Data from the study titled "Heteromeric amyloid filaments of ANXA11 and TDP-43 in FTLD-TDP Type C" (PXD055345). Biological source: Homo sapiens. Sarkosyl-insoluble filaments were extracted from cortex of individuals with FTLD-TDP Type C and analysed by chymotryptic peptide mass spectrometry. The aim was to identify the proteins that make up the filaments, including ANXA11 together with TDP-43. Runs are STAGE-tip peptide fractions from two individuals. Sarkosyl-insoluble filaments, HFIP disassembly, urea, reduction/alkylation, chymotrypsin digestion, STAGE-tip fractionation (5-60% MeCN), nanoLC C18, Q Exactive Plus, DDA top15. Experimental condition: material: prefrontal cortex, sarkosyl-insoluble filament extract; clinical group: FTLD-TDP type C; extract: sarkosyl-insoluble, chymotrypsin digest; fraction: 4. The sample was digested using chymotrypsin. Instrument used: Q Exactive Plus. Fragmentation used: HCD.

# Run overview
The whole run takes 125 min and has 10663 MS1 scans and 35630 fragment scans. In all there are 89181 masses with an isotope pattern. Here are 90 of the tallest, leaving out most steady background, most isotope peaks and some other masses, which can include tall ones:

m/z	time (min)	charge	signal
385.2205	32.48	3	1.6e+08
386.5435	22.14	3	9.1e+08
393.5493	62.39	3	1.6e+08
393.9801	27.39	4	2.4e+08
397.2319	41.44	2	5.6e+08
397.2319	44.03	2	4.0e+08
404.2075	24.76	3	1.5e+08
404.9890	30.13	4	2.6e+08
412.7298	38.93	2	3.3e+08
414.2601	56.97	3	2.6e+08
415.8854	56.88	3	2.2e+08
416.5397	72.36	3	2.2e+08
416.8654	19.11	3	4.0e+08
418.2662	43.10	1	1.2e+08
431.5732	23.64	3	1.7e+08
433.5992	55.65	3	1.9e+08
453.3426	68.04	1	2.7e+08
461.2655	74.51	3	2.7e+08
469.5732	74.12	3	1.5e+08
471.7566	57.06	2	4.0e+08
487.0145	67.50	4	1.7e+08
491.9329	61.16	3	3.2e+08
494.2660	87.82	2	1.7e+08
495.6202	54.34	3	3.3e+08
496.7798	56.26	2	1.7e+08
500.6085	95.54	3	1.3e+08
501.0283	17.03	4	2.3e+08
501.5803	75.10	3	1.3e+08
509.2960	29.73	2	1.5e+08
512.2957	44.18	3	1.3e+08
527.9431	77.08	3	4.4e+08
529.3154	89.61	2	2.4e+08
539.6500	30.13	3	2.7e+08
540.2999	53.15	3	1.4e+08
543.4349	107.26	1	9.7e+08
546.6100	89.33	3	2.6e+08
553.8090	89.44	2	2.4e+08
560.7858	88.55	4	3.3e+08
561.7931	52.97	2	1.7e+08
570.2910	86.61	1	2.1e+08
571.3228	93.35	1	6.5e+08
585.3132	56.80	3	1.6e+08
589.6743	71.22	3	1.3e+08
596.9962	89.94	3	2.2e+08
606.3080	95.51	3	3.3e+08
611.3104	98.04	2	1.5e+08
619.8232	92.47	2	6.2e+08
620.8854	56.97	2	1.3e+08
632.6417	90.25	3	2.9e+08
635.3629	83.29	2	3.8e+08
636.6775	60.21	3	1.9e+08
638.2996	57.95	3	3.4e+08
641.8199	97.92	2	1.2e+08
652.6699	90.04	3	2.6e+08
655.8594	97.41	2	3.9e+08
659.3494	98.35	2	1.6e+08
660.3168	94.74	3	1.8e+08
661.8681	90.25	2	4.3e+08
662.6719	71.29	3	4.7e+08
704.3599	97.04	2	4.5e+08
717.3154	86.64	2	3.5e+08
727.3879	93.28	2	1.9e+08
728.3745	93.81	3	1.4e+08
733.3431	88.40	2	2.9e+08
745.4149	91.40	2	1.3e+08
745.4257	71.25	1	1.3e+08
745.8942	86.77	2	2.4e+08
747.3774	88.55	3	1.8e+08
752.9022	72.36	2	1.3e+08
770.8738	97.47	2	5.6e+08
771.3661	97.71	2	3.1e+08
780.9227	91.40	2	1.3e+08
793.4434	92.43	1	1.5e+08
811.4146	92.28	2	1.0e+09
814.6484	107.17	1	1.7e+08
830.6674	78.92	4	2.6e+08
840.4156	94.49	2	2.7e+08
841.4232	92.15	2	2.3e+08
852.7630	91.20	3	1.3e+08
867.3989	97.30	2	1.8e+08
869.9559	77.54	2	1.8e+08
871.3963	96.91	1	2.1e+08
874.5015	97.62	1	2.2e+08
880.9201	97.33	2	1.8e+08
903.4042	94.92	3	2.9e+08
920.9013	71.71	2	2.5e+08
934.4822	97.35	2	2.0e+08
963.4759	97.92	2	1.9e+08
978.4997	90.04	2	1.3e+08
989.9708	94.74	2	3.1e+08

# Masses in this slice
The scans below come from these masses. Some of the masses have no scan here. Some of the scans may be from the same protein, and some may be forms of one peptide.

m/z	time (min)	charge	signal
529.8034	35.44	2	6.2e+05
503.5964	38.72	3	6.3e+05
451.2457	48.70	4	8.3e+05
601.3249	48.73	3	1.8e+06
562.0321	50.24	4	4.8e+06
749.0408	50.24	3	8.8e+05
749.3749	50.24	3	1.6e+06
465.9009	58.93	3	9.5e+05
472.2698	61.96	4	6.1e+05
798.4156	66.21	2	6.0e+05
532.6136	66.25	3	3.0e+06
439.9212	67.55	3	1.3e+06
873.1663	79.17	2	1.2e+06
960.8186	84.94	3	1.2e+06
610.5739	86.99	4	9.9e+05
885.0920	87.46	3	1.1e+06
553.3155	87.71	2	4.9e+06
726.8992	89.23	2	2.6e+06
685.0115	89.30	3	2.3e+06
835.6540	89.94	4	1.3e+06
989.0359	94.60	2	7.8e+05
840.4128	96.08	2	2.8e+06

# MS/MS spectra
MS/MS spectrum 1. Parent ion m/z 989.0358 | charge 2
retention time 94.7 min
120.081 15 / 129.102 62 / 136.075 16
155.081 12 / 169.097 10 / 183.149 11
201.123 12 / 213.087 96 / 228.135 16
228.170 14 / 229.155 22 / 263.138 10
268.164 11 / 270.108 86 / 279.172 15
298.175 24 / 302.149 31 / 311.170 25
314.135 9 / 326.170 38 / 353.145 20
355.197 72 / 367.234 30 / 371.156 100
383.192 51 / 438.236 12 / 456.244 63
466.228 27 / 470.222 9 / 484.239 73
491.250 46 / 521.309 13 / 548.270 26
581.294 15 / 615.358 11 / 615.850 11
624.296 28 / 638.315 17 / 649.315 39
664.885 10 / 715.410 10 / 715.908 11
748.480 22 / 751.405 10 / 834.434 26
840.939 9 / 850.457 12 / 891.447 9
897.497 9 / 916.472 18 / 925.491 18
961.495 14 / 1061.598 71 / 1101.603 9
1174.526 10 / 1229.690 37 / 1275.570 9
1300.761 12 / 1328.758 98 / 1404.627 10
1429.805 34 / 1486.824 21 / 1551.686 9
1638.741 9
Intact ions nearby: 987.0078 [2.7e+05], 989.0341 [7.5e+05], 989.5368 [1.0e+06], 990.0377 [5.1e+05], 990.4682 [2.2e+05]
Assignments: y2 +IF at 279.172 | y4 +PD at 491.250 | y5 +G at 548.270 | y6 +T at 649.315 | y9 +PAV at 916.472 | b2 +VK at 228.170 | b7 at 748.480 | b10 +PTD at 1061.598 | b12 +PA at 1229.690 | b12^2 at 615.358 | b13 +V at 1328.758 | b13^2 at 664.885 | b14 +T at 1429.805 | b14^2 at 715.410 | b15 +G at 1486.824 | b17-H2O^2 at 840.939 | b18-H2O^2 at 897.497 | a13 at 1300.761 | int(PAV) at 268.164 | int(GPD) at 270.108 | int(PVN) at 311.170 | int(PTD) at 314.135 | int(PDI) at 326.170 | int(VTGP) at 355.197 | int(TGPD) at 371.156 | int(DPAV) at 383.192 | int(PLPVN) at 521.309 | int(PTDPAV) at 581.294 | int(PVNPTD) at 624.296 | immonium F at 120.081 | b14^2 isotope at 715.908
Potential peptides:
  VKPLPVNPTDPAVTGPDIF - 0.90

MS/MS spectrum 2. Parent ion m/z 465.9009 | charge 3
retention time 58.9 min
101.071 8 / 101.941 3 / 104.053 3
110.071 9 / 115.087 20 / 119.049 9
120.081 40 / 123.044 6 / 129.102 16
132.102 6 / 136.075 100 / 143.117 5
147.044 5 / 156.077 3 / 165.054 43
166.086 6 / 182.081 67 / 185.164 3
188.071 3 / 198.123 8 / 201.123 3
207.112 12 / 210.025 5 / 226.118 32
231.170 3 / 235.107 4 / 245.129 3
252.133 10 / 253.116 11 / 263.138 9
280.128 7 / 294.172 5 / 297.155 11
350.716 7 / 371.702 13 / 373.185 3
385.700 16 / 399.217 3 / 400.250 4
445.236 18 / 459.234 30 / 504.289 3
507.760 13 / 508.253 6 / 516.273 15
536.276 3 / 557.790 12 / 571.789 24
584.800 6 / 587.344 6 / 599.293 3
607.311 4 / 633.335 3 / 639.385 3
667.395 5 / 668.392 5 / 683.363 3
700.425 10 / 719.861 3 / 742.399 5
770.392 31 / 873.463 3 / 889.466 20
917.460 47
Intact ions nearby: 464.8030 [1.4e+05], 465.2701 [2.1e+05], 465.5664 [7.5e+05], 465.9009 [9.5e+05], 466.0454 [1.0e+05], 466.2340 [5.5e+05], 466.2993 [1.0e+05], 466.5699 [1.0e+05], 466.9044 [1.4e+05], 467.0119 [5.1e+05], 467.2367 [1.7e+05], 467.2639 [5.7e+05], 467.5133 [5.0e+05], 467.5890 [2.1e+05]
Assignments: y1 +Y at 182.081 | y2 +A at 253.116 | b2 +AY at 235.107 | b4 +LR at 504.289 | b5 +E at 633.335 | b6 +H at 770.392 | b6^2 at 385.700 | b7 +F at 917.460 | b7^2 at 459.234 | b8^2 +P at 507.760 | b9^2 +Q at 571.789 | b10^2 +A at 607.311 | a2 at 207.112 | a6 at 742.399 | a7 at 889.466 | int(PQ-CO) at 198.123 | int(PQ) at 226.118 | int(FP) at 245.129 | int(PQA) at 297.155 | int(FPQ) at 373.185 | immonium Q at 101.071 | immonium H at 110.071 | immonium F at 120.081 | immonium Y at 136.075
Potential peptides:
  AYLREHFPQAY picked at isotope +1 - 0.99

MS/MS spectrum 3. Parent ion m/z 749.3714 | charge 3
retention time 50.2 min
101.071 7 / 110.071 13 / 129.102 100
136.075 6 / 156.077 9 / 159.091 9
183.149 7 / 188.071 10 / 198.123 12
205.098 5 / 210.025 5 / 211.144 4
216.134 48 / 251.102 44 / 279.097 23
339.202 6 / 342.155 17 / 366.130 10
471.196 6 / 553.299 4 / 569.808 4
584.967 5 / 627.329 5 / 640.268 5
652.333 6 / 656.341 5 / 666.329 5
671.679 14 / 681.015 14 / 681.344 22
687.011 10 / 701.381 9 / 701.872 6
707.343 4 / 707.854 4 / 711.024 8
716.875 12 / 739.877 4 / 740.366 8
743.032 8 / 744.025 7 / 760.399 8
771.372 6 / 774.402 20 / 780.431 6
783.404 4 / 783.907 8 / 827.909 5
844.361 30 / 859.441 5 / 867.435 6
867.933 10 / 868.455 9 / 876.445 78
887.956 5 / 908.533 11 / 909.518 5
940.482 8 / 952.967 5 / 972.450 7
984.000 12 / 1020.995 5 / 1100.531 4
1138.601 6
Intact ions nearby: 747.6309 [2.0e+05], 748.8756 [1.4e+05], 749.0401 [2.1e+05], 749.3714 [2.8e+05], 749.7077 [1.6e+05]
Assignments: y1 +W at 205.098 | y2 +H at 342.155 | y3 +E at 471.196 | y6 +PFE at 844.361 | y7 +K at 972.450 | y8 +K at 1100.531 | y11^2 +GQQ at 707.343 | y12^2 +Q at 771.372 | y13^2 +I at 827.909 | y14^2 +P at 876.445 | y15^2 +K at 940.482 | y15^3 at 627.329 | y16^2 +S at 984.000 | y16^3 at 656.341 | b2 +DY at 279.097 | b3 +S at 366.130 | b12^2 at 701.381 | b15^2 +PFE at 887.956 | b17^2 +EH at 1020.995 | y14-H2O^2 at 867.435 | y14-NH3^2 at 867.933 | a2 at 251.102 | precursor-H2O^3 at 743.032 | int(PI-CO) at 183.149 | int(SK-H2O) at 198.123 | int(PI) at 211.144 | int(SK) at 216.134 | int(PIQ) at 339.202 | int(PFEEH) at 640.268 | immonium Q at 101.071 | immonium H at 110.071 | immonium Y at 136.075 | immonium W at 159.091
Potential peptides:
  DYSKPIQGQQKKPFEEHW picked at isotope +1 - 0.99

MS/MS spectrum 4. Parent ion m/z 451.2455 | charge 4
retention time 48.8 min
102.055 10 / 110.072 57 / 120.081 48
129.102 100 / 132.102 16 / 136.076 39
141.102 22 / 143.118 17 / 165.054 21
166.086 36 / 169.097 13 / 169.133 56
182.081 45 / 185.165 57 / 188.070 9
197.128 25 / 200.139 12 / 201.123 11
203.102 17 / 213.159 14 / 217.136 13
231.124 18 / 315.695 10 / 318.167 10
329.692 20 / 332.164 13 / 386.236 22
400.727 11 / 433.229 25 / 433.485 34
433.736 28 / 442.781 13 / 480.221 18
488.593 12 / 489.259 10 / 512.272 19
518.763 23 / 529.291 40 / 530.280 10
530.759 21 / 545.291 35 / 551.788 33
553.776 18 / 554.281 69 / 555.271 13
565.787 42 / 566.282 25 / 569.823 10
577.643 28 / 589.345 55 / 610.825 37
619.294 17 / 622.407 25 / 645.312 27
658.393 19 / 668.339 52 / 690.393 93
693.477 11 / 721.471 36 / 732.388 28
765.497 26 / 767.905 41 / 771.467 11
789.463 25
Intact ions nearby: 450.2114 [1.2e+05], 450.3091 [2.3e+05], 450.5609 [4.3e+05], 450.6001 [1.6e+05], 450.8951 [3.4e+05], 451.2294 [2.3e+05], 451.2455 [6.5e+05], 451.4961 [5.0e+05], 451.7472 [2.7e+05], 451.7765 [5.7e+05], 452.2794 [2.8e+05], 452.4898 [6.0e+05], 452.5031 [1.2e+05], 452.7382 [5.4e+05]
Assignments: y4 at 480.221 | y9^2 at 518.763 | y10^2 +A at 554.281 | y11^2 +L at 610.825 | y12^2 +D at 668.339 | y13^2 +K at 732.388 | y13^3 at 488.593 | y14^2 +A at 767.905 | y14^3 at 512.272 | y15^3 +V at 545.291 | y16^3 +P at 577.643 | y16^4 at 433.485 | b2 +AP at 169.097 | a2 at 141.102 | y16^4 isotope at 433.736
Potential peptides:
  APVAKDLASRDVVSRSM - 0.99

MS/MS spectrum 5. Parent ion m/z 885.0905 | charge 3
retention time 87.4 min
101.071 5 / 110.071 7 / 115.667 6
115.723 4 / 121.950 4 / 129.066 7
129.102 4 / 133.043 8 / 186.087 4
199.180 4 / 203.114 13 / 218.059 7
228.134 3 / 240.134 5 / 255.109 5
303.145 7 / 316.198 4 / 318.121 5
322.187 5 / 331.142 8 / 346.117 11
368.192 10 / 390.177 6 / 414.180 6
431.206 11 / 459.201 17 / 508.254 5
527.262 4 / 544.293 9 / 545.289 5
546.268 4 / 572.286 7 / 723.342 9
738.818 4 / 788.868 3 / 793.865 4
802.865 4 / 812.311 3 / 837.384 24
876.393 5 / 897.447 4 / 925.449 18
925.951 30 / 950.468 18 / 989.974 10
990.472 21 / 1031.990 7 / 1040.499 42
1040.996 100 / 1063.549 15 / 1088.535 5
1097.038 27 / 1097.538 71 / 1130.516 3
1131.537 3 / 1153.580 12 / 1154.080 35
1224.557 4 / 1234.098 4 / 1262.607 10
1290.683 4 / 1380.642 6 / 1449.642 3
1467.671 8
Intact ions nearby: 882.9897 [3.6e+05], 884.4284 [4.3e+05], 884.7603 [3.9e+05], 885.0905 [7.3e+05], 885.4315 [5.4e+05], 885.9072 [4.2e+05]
Assignments: y2 +RF at 322.187 | y4 +GE at 508.254 | y6 +SQ at 723.342 | y7 +N at 837.384 | y8 +I at 950.468 | y9 +L at 1063.549 | y12 +GGI at 1290.683 | y17^2 at 925.449 | y18^2 +E at 989.974 | y19^2 +T at 1040.499 | y20^2 +I at 1097.038 | y21^2 +L at 1153.580 | b2 +GA at 129.066 | b3 +G at 186.087 | b4 +C[Carbamidomethyl] at 346.117 | b5 +L at 459.201 | b6 +I at 572.286 | y19-NH3^2 at 1031.990 | a2 at 101.071 | a4 at 318.121 | a5 at 431.206 | a6 at 544.293 | int(GGI) at 228.134 | int(GC[Carbamidomethyl]L) at 331.142 | immonium C(cam) at 133.043 | y17^2 isotope at 925.951 | y18^2 isotope at 990.472 | y19^2 isotope at 1040.996 | y20^2 isotope at 1097.538 | y21^2 isotope at 1154.080
Potential peptides:
  GAGC[Carbamidomethyl]LITEGC[Carbamidomethyl]RGEGGILINSQGERF picked at isotope +2 - 0.99

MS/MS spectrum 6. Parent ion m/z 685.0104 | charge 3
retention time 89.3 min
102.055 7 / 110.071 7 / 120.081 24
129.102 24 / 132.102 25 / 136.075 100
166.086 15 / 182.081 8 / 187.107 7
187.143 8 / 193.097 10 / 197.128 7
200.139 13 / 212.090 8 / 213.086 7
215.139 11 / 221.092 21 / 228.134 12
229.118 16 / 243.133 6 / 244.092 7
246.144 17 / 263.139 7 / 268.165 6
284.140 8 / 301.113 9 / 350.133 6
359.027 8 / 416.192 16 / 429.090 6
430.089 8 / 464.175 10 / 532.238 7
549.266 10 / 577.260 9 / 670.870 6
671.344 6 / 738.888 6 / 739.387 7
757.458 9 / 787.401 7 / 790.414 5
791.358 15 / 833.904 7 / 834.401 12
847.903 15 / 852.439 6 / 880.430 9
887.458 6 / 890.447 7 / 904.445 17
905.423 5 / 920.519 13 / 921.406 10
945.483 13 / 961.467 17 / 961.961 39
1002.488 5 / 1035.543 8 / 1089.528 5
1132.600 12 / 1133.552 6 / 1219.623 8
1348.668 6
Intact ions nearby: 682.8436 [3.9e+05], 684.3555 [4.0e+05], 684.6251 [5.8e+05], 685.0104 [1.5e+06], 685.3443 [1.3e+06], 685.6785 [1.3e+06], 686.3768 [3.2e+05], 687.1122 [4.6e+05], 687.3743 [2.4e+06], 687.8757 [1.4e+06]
Assignments: y1 +L at 132.102 | y2 +N at 246.144 | y6 at 757.458 | y7 +Y at 920.519 | y8 +D at 1035.543 | y9 +P at 1132.600 | y10 +S at 1219.623 | y11 +E at 1348.668 | y12^2 +K at 738.888 | y16^2 at 945.483 | b2 +YG at 221.092 | b3 +E at 350.133 | b4 +N at 464.175 | b5 +I at 577.260 | b7 +KE at 834.401 | b13^2 at 791.358 | b14^2 +I at 847.903 | b15^2 +I at 904.445 | b16^2 +N at 961.467 | y2-H2O at 228.134 | y2-NH3 at 229.118 | a2 at 193.097 | a5 at 549.266 | int(PD) at 213.086 | int(EN) at 244.092 | int(GEN) at 301.113 | immonium E at 102.055 | immonium Y at 136.075 | y12^2 isotope at 739.387
Potential peptides:
  YGENIKESPDYERIINL - 0.99

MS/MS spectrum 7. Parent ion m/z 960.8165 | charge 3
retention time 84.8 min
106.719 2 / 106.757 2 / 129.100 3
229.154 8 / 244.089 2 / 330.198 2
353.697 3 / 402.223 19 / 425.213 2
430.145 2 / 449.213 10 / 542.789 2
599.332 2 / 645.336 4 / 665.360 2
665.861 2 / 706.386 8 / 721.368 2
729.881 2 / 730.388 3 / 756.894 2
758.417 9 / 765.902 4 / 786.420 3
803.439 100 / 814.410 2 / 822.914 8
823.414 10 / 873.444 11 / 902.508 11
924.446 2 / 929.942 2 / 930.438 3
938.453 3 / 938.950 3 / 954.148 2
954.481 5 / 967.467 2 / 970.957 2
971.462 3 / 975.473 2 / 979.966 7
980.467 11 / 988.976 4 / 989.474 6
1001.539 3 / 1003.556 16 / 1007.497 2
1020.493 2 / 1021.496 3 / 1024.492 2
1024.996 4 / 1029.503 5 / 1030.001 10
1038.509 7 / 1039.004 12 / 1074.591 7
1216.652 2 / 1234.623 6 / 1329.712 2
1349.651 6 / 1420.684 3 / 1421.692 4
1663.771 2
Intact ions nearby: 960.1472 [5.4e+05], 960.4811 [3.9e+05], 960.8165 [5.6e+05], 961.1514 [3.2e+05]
Assignments: y3 +RSY at 425.213 | y6 +PAI at 706.386 | y6^2 at 353.697 | y7 +P at 803.439 | y7^2 at 402.223 | y8 +V at 902.508 | y9 +T at 1003.556 | y10 +A at 1074.591 | y11 +C[Carbamidomethyl] at 1234.623 | y12 +D at 1349.651 | y13 +A at 1420.684 | y15 +NE at 1663.771 | b3 +EYR at 449.213 | b5 +PV at 645.336 | b6 +I at 758.417 | b7 +D at 873.444 | b8 +K at 1001.539 | b11 +TLN at 1329.712 | b11^2 at 665.360 | b12^2 +E at 729.881 | b14^2 +AD at 822.914 | b16^2 +C[Carbamidomethyl]A at 938.453 | b17^2 +T at 988.976 | b18^2 +V at 1038.509 | y7-NH3 at 786.420 | b9-H2O^2 at 542.789 | b10-H2O^2 at 599.332 | b12-NH3^2 at 721.368 | b13-NH3^2 at 756.894 | b16-NH3^2 at 929.942 | b17-H2O^2 at 979.966 | b18-H2O^2 at 1029.503 | b18-NH3^2 at 1030.001 | precursor-H2O^3 at 954.148 | precursor-NH3^3 at 954.481 | b11^2 isotope at 665.861 | b12^2 isotope at 730.388 | b14^2 isotope at 823.414 | b16-NH3^2 isotope at 930.438 | b16^2 isotope at 938.950 | b17-H2O^2 isotope at 980.467 | b17^2 isotope at 989.474 | b18^2 isotope at 1039.004 | y13 isotope at 1421.692
Potential peptides:
  EYRPVIDKTLNEADC[Carbamidomethyl]ATVPPAIRSY picked at isotope +2 - 0.99

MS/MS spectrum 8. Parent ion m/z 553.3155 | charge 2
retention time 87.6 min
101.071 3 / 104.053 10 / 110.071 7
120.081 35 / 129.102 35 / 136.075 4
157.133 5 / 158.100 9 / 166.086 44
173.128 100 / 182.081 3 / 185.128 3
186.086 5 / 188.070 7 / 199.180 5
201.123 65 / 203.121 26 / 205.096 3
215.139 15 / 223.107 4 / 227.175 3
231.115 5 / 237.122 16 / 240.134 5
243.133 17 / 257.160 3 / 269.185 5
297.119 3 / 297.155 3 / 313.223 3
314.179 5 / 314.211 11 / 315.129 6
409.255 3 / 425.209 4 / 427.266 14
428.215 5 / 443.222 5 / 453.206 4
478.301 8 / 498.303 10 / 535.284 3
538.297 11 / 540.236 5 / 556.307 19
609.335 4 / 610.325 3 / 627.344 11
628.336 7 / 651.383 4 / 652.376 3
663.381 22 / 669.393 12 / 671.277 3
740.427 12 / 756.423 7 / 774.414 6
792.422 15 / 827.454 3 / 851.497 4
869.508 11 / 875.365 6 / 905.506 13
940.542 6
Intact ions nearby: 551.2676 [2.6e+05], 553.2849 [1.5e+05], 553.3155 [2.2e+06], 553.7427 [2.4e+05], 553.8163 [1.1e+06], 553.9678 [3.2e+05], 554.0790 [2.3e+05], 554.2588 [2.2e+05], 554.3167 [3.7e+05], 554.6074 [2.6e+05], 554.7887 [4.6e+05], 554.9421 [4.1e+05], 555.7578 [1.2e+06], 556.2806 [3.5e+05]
Assignments: y1 +F at 166.086 | y2 +A at 237.122 | y4 +KI at 478.301 | y6 +GQ at 663.381 | y7 +E at 792.422 | y8 +L at 905.506 | b2 +SL at 201.123 | b7 at 756.423 | b8 +I at 869.508 | b9 +A at 940.542 | y7-H2O at 774.414 | b8-H2O at 851.497 | a2 at 173.128 | int(IA-CO) at 157.133 | int(IA) at 185.128 | int(GQ) at 186.086 | int(LL-CO) at 199.180 | int(LE-CO) at 215.139 | int(LL) at 227.175 | int(LE) at 243.133 | int(QK) at 257.160 | int(EGQ-H2O) at 297.119 | int(KIA) at 313.223 | int(GQK) at 314.179 | int(EGQ) at 315.129 | int(GQKI) at 427.266 | int(LEGQ) at 428.215 | int(EGQK) at 443.222 | immonium Q at 101.071 | immonium F at 120.081
Potential peptides:
  SLLEGQKIAF - 0.99

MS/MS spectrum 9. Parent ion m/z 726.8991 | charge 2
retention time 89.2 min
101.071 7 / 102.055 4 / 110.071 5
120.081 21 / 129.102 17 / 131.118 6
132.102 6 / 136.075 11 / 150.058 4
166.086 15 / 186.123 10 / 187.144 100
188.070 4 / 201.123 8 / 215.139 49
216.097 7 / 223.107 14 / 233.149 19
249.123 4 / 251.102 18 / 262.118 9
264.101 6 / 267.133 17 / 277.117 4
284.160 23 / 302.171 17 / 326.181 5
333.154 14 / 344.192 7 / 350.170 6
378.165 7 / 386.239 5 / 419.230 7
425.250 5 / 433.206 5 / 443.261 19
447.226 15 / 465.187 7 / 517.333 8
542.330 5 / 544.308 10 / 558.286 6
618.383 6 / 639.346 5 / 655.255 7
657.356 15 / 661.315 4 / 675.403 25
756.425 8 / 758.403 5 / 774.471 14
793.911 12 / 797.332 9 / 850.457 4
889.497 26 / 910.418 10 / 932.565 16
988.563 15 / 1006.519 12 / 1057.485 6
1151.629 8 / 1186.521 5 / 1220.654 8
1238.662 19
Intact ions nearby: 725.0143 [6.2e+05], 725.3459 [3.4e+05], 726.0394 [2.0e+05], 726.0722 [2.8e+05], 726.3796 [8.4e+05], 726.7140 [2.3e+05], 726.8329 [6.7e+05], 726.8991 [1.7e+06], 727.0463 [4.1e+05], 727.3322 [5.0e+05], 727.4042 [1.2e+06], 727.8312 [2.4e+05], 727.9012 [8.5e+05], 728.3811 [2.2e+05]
Assignments: y1 +L at 132.102 | y2 +T at 233.149 | y5 +GKV at 517.333 | y6 +T at 618.383 | y7 +G at 675.403 | y8 +V at 774.471 | y9 +D at 889.497 | y10 +V at 988.563 | y11 +Y at 1151.629 | y12 +S at 1238.662 | b2 +TL at 215.139 | b3 +S at 302.171 | b12 at 1220.654 | b3-H2O at 284.160 | b4-H2O at 447.226 | b6-H2O at 661.315 | a2 at 187.144 | int(GK) at 186.123 | int(LS) at 201.123 | int(GTG) at 216.097 | int(SY-CO) at 223.107 | int(SY) at 251.102 | int(GTGK) at 344.192 | int(SYV) at 350.170 | int(YVD) at 378.165 | int(TGKV) at 386.239 | immonium Y at 136.075
Potential peptides:
  TLSYVDVGTGKVTL - 0.99

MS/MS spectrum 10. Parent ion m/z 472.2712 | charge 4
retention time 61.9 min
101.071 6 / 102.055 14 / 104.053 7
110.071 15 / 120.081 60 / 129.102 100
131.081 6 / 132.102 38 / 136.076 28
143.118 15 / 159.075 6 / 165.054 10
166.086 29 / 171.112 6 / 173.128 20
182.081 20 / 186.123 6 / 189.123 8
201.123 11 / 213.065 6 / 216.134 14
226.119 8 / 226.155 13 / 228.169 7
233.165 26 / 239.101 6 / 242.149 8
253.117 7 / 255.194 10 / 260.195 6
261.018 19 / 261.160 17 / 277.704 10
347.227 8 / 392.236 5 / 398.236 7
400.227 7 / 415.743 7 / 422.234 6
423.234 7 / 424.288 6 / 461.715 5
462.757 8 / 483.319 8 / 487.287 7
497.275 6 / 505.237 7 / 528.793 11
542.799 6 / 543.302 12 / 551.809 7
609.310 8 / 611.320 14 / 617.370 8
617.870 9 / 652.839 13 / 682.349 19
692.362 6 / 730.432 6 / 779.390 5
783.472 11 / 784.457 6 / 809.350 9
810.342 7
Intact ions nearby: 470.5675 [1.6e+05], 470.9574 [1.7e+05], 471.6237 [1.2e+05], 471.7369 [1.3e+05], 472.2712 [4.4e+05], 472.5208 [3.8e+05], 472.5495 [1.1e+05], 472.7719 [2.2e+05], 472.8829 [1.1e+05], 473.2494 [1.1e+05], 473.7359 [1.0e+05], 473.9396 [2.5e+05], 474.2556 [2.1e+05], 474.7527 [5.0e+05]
Assignments: y1 +L at 132.102 | y2 +K at 260.195 | y3 +S at 347.227 | y7 at 730.432 | y9^2 +DK at 487.287 | y10^2 +E at 551.809 | y11^2 +D at 609.310 | y12^2 +S at 652.839 | b4 at 483.319 | b7 +VSD at 784.457 | y4-NH3^2 at 201.123 | y10-H2O^2 at 542.799 | y10-NH3^2 at 543.302 | b4-H2O^2 at 233.165 | immonium Q at 101.071 | immonium E at 102.055
Potential peptides:
  IKQLVSDEDKAQLASKL - 0.99

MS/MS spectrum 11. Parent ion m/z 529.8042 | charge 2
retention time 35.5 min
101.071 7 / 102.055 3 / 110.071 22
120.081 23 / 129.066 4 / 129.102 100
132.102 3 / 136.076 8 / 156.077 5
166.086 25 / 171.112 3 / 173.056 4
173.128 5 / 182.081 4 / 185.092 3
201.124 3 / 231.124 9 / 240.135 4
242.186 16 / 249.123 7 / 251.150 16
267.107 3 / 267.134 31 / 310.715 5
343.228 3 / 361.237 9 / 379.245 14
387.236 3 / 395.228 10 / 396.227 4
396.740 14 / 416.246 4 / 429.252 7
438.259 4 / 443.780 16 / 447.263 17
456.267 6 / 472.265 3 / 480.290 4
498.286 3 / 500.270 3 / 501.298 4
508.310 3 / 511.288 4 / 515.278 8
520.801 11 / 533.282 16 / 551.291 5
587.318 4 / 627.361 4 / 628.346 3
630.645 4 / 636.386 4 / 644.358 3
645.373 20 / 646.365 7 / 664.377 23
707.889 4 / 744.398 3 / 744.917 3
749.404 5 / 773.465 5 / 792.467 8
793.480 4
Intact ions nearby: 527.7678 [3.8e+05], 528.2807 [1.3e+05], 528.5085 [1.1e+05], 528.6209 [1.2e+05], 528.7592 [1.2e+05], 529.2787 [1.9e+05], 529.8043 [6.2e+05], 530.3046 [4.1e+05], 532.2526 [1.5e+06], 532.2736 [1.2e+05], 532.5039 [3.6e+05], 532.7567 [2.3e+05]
Assignments: y1 +F at 166.086 | y2 +T at 267.134 | y3 +K at 395.228 | y4 +L at 508.310 | y5 +H at 645.373 | y6 +K at 773.465 | y6^2 at 387.236 | y7^2 +L at 443.780 | y8^2 +D at 501.298 | b2 +GD at 173.056 | b5 +LKH at 551.291 | b6 +L at 664.377 | b7 +K at 792.467 | b7^2 at 396.740 | b8^2 +T at 447.263 | y2-H2O at 249.123 | y5-H2O at 627.361 | y5-NH3 at 628.346 | b4-H2O at 396.227 | b5-H2O at 533.282 | b6-H2O at 646.365 | b8-H2O^2 at 438.259 | a6 at 636.386 | precursor-H2O^2 at 520.801 | int(LK) at 242.186 | int(HL) at 251.150 | int(LKH) at 379.245 | int(HLKT) at 480.290 | immonium H at 110.071 | immonium F at 120.081
Potential peptides:
  GDLKHLKTF - 0.99

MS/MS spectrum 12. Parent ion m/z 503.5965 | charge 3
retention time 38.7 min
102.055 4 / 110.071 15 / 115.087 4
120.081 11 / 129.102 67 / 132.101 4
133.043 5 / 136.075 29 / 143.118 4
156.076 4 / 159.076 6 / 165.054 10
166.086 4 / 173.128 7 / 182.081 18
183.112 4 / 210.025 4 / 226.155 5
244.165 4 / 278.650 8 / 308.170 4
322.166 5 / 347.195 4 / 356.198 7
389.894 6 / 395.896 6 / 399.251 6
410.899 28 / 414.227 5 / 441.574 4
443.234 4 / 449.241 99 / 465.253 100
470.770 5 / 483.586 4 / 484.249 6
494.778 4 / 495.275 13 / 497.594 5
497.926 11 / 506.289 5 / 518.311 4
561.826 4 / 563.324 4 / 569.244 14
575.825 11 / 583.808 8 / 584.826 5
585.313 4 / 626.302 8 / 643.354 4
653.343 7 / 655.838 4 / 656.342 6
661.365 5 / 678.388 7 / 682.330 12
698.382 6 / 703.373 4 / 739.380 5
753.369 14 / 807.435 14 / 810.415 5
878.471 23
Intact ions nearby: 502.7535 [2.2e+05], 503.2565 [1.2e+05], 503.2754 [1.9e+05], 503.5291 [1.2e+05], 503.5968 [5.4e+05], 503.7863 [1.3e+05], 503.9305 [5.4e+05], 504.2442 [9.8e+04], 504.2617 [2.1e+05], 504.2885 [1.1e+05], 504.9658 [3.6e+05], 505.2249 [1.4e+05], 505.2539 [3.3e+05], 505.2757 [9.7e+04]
Assignments: y1 +Y at 182.081 | y4 +ARC[Carbamidomethyl] at 569.244 | y5 +I at 682.330 | y6 +A at 753.369 | y10^2 at 583.808 | y11^3 +R at 441.574 | y12^3 +A at 465.253 | b5^2 at 278.650 | b6^2 +S at 322.166 | b8^2 +IA at 414.227 | b9^2 +I at 470.770 | b10^2 +A at 506.289 | y11-NH3^2 at 653.343 | b6-NH3 at 626.302 | b7-NH3 at 739.380 | b8-NH3 at 810.415 | b11-NH3^2 at 575.825 | b12-NH3^2 at 655.838 | a2 at 159.076 | precursor-H2O^3 at 497.594 | immonium C(cam) at 133.043 | immonium Y at 136.075 | b12-NH3^2 isotope at 656.342
Potential peptides:
  DARGRSIAIARC[Carbamidomethyl]Y - 0.99

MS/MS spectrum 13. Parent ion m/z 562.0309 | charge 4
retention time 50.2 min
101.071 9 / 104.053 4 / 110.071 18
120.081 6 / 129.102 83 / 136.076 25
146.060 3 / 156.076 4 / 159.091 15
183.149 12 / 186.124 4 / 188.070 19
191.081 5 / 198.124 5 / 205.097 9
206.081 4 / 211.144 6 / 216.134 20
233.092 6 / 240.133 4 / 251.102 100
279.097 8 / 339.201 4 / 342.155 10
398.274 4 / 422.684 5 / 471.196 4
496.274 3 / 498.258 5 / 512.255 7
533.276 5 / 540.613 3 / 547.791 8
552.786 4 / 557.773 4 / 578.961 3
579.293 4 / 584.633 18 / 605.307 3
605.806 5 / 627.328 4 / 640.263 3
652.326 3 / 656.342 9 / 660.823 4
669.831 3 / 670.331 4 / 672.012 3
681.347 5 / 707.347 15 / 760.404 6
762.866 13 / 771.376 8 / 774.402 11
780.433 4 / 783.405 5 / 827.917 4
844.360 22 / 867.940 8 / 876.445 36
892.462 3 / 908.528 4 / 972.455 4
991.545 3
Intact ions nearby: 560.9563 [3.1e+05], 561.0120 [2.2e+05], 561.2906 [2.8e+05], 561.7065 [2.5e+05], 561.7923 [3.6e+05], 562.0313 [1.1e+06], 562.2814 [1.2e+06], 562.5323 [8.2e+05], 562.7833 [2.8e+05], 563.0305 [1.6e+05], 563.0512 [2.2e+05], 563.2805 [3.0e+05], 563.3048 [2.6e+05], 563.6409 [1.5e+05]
Assignments: y1 +W at 205.097 | y2 +H at 342.155 | y3 +E at 471.196 | y6 +PFE at 844.360 | y6^2 at 422.684 | y7 +K at 972.455 | y11^2 at 707.347 | y12^2 +Q at 771.376 | y13^2 +I at 827.917 | y14^2 +P at 876.445 | y14^3 at 584.633 | y15^3 +K at 627.328 | y16^3 +S at 656.342 | y17^4 +Y at 533.276 | b2 +DY at 279.097 | y9-H2O^2 at 605.806 | y10-H2O^2 at 669.831 | y12-NH3^2 at 762.866 | a2 at 251.102 | precursor-NH3^4 at 557.773 | int(PI-CO) at 183.149 | int(SK-H2O) at 198.124 | int(PI) at 211.144 | int(SK) at 216.134 | int(PIQ) at 339.201 | immonium Q at 101.071 | immonium H at 110.071 | immonium F at 120.081 | immonium Y at 136.076 | immonium W at 159.091 | y10-H2O^2 isotope at 670.331
Potential peptides:
  DYSKPIQGQQKKPFEEHW - 0.99

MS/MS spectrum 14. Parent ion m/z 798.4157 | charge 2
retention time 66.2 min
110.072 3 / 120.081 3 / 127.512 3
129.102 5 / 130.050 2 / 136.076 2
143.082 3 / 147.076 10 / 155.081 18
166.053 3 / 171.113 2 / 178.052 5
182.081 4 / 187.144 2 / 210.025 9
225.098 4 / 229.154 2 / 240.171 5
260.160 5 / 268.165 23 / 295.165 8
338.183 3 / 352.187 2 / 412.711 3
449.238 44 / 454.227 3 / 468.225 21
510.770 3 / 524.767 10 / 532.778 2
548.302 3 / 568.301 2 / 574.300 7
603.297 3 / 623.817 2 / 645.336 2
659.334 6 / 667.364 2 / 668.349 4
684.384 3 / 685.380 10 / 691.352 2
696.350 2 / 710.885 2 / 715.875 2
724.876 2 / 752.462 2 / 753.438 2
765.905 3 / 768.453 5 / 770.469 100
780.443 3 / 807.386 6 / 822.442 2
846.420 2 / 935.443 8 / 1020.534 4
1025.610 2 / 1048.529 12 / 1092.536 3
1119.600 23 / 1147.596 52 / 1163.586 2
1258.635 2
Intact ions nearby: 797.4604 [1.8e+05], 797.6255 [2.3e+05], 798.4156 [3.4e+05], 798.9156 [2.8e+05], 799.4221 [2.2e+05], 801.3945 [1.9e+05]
Assignments: y1 +Y at 182.081 | y2 +L at 295.165 | y3 +G at 352.187 | y4 +P at 449.238 | y5 +V at 548.302 | b7 at 807.386 | b8 +Q at 935.443 | b8^2 at 468.225 | b9 +I at 1048.529 | b9^2 at 524.767 | b10 +V at 1147.596 | b10^2 at 574.300 | a9 at 1020.534 | a10 at 1119.600 | int(PGL) at 268.165 | immonium H at 110.072 | immonium Y at 136.076
Potential peptides:
  RHVNGQDQIVPGLY - 0.99

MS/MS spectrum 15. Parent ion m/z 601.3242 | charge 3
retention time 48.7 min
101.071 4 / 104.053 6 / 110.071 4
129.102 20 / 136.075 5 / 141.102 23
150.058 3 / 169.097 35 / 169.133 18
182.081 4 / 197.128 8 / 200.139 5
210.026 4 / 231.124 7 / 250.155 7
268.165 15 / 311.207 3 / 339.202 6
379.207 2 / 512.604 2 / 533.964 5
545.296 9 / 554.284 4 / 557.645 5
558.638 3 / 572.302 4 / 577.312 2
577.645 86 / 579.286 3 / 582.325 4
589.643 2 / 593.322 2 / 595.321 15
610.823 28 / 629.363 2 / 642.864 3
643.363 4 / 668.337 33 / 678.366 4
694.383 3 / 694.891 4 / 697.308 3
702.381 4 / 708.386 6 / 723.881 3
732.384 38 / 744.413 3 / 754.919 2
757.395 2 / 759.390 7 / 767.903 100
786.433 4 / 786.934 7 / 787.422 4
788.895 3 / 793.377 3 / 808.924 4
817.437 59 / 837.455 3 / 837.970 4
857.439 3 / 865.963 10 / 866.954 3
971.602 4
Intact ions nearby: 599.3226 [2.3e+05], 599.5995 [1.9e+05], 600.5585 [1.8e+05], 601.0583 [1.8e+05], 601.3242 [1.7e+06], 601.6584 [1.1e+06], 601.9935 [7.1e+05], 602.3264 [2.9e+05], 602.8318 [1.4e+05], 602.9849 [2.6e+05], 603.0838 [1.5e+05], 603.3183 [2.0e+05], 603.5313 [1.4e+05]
Same neutral mass as scan 4, at another charge and at about the same time. Shared peaks include that scan's b2, y10^2, y11^2, y12^2, y13^2, y14^2, y15^3 and y16^3.
Assignments: y1 +M at 150.058 | y5 at 579.286 | y6 +V at 678.366 | y10^2 at 554.284 | y11^2 +L at 610.823 | y12^2 +D at 668.337 | y13^2 +K at 732.384 | y14^2 +A at 767.903 | y15^2 +V at 817.437 | y15^3 at 545.296 | y16^2 +P at 865.963 | y16^3 at 577.645 | b2 +AP at 169.097 | b3 +V at 268.165 | b4 +A at 339.202 | b6 +KD at 582.325 | y14-NH3^2 at 759.390 | y15-NH3^2 at 808.924 | b3-H2O at 250.155 | a2 at 141.102 | a4 at 311.207 | precursor-H2O^3 at 595.321 | int(PV-CO) at 169.133 | int(PV) at 197.128 | int(AK) at 200.139 | immonium M at 104.053
Potential peptides:
  APVAKDLASRDVVSRSM - 0.99

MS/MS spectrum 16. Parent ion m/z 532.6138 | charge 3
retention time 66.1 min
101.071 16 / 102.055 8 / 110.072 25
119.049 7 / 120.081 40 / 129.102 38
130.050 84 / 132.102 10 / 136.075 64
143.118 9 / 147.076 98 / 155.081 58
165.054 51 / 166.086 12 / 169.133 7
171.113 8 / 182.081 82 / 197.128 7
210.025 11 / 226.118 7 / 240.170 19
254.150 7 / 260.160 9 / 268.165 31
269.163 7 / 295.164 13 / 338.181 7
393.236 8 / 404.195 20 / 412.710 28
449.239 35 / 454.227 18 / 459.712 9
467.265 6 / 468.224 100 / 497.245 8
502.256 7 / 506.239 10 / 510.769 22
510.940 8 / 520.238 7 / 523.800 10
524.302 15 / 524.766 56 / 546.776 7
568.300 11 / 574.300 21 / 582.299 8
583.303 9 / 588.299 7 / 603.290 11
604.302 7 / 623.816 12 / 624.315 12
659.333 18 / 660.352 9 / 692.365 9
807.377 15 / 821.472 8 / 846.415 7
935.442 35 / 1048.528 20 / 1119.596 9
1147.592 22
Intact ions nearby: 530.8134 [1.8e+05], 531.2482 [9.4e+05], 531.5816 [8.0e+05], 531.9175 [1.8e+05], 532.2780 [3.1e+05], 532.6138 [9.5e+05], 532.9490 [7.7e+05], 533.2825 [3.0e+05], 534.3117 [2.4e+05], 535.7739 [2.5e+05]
The same neutral mass as scan 14, at another charge and at about the same time. Recurring here: that scan's b8^2, b9, b9^2, b10, b10^2, y1, y2 and y4.
Assignments: y1 +Y at 182.081 | y2 +L at 295.164 | y4 +PG at 449.239 | b3 +RHV at 393.236 | b7 at 807.377 | b7^2 at 404.195 | b8 +Q at 935.442 | b8^2 at 468.224 | b9 +I at 1048.528 | b9^2 at 524.766 | b10 +V at 1147.592 | b10^2 at 574.300 | b8-NH3^2 at 459.712 | a10 at 1119.596 | int(VPG) at 254.150 | int(PGL) at 268.165 | immonium Q at 101.071 | immonium H at 110.072 | immonium Y at 136.075
Potential peptides:
  RHVNGQDQIVPGLY - 0.99

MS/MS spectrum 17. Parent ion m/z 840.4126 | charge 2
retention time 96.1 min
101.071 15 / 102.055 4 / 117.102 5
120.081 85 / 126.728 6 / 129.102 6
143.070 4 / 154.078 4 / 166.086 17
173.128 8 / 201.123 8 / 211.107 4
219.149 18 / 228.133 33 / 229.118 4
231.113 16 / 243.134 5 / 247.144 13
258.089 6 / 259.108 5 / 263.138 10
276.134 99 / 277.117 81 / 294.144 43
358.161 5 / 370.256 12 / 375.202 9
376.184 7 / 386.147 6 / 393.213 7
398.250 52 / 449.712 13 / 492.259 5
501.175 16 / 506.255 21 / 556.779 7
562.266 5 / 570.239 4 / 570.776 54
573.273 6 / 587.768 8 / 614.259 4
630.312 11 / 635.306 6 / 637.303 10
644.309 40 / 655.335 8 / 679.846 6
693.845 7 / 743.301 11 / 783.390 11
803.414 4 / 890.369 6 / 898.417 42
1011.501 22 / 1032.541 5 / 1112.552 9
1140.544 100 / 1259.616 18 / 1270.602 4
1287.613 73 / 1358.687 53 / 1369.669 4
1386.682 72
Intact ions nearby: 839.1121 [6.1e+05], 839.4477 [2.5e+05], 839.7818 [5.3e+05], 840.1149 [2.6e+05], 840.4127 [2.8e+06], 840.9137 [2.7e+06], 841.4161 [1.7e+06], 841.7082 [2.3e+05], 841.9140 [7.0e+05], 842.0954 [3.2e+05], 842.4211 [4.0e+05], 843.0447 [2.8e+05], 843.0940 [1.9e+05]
Assignments: y1 +F at 166.086 | y2 +Q at 294.144 | y3 +V at 393.213 | b4 at 398.250 | b6 +PC[Carbamidomethyl] at 655.335 | b7 +Q at 783.390 | b8 +D at 898.417 | b8^2 at 449.712 | b9 +L at 1011.501 | b9^2 at 506.255 | b10 +E at 1140.544 | b10^2 at 570.776 | b11 +F at 1287.613 | b11^2 at 644.309 | b12 +V at 1386.682 | b12^2 at 693.845 | y2-H2O at 276.134 | y2-NH3 at 277.117 | y3-H2O at 375.202 | y3-NH3 at 376.184 | b10-NH3^2 at 562.266 | b11-H2O^2 at 635.306 | a4 at 370.256 | a10 at 1112.552 | a11 at 1259.616 | a12 at 1358.687 | int(DL-CO) at 201.123 | int(FV-CO) at 219.149 | int(VQ) at 228.133 | int(DL) at 229.118 | int(LE) at 243.134 | int(FV) at 247.144 | int(PC[Carbamidomethyl]) at 258.089 | int(DLE) at 358.161 | int(PC[Carbamidomethyl]Q) at 386.147 | int(PC[Carbamidomethyl]QD) at 501.175 | int(PC[Carbamidomethyl]QDL) at 614.259 | int(PC[Carbamidomethyl]QDLE) at 743.301 | immonium Q at 101.071 | immonium E at 102.055 | immonium F at 120.081
Potential peptides:
  RAGLPC[Carbamidomethyl]QDLEFVQF - 0.99

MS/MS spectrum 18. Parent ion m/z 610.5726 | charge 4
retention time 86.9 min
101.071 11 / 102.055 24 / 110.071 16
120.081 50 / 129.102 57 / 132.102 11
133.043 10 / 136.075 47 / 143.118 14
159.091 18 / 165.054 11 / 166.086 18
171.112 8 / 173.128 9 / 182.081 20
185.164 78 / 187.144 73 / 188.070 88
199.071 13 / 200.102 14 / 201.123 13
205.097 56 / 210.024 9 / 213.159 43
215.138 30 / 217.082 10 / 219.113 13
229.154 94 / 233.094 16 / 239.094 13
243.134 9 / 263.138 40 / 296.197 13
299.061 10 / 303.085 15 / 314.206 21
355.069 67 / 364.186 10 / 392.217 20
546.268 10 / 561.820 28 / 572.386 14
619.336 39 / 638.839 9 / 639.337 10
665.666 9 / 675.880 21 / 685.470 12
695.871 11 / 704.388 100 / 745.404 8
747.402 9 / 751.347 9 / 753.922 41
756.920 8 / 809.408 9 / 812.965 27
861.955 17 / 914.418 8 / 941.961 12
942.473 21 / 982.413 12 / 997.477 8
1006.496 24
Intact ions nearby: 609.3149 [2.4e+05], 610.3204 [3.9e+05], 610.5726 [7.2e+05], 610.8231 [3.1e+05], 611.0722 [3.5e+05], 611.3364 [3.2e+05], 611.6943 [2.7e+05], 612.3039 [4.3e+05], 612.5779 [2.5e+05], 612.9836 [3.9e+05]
Assignments: y1 +L at 132.102 | y5 at 572.386 | y6 +I at 685.470 | y10^2 at 561.820 | y11^2 +D at 619.336 | y12^2 +L at 675.880 | y13^2 +G at 704.388 | y14^2 +V at 753.922 | y16^2 +SE at 861.955 | y18^2 +EC[Carbamidomethyl] at 1006.496 | b2 +VI at 213.159 | b3 +T at 314.206 | y13-NH3^2 at 695.871 | y14-NH3^2 at 745.404 | b3-H2O at 296.197 | a2 at 185.164 | immonium E at 102.055 | immonium H at 110.071 | immonium C(cam) at 133.043
Potential peptides:
  VITIEC[Carbamidomethyl]SEVGLDGENHIRVGKL picked at isotope +1 - 0.99

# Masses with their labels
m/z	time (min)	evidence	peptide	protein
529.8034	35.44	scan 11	GDLKHLKTF	SDHA
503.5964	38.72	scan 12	DARGRSIAIARC[Carbamidomethyl]Y	PTPN23
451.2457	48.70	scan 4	APVAKDLASRDVVSRSM	SDHA
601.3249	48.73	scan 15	APVAKDLASRDVVSRSM	SDHA
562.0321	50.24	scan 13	DYSKPIQGQQKKPFEEHW	SDHA
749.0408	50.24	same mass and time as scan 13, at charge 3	DYSKPIQGQQKKPFEEHW	SDHA
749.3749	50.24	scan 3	DYSKPIQGQQKKPFEEHW picked at isotope +1	SDHA
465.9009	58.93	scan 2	AYLREHFPQAY picked at isotope +1	PTPN23
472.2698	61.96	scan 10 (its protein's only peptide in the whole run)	IKQLVSDEDKAQLASKL	MRPL3 (rests on one peptide)
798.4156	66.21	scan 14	RHVNGQDQIVPGLY	SDHA
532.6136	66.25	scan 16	RHVNGQDQIVPGLY	SDHA
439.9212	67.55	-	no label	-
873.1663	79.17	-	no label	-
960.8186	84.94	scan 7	EYRPVIDKTLNEADC[Carbamidomethyl]ATVPPAIRSY picked at isotope +2	SDHA
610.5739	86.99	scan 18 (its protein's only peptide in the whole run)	VITIEC[Carbamidomethyl]SEVGLDGENHIRVGKL picked at isotope +1	KIF3B (rests on one peptide)
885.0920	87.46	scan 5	GAGC[Carbamidomethyl]LITEGC[Carbamidomethyl]RGEGGILINSQGERF picked at isotope +2	SDHA
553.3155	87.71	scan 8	SLLEGQKIAF	ALDH3A2
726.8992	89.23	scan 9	TLSYVDVGTGKVTL	SDHA
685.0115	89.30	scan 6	YGENIKESPDYERIINL	ALDH3A2
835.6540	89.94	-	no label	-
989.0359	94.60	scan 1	VKPLPVNPTDPAVTGPDIF	PTPN23
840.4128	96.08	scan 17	RAGLPC[Carbamidomethyl]QDLEFVQF	SDHA

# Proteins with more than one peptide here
- Scans 1, 2 and 12: 3 peptides of Tyrosine-protein phosphatase non-receptor type 23 (PTPN23, Q9H3S7). These scans cover residues 155-165, 339-357 and 1205-1217 of its 1636 residues.
- Scans 3, 4, 5, 7, 9, 11, 13, 14, 15, 16 and 17: 8 peptides of Succinate dehydrogenase [ubiquinone] flavoprotein subunit, mitochondrial (SDHA, P31040). These scans cover residues 282-295, 302-326, 331-347, 423-436, 544-552, 605-622 and 626-664 of its 664 residues.
- Scans 6 and 8: 2 peptides of Aldehyde dehydrogenase family 3 member A2 (ALDH3A2, P51648). These scans cover residues 269-285 and 293-302 of its 485 residues.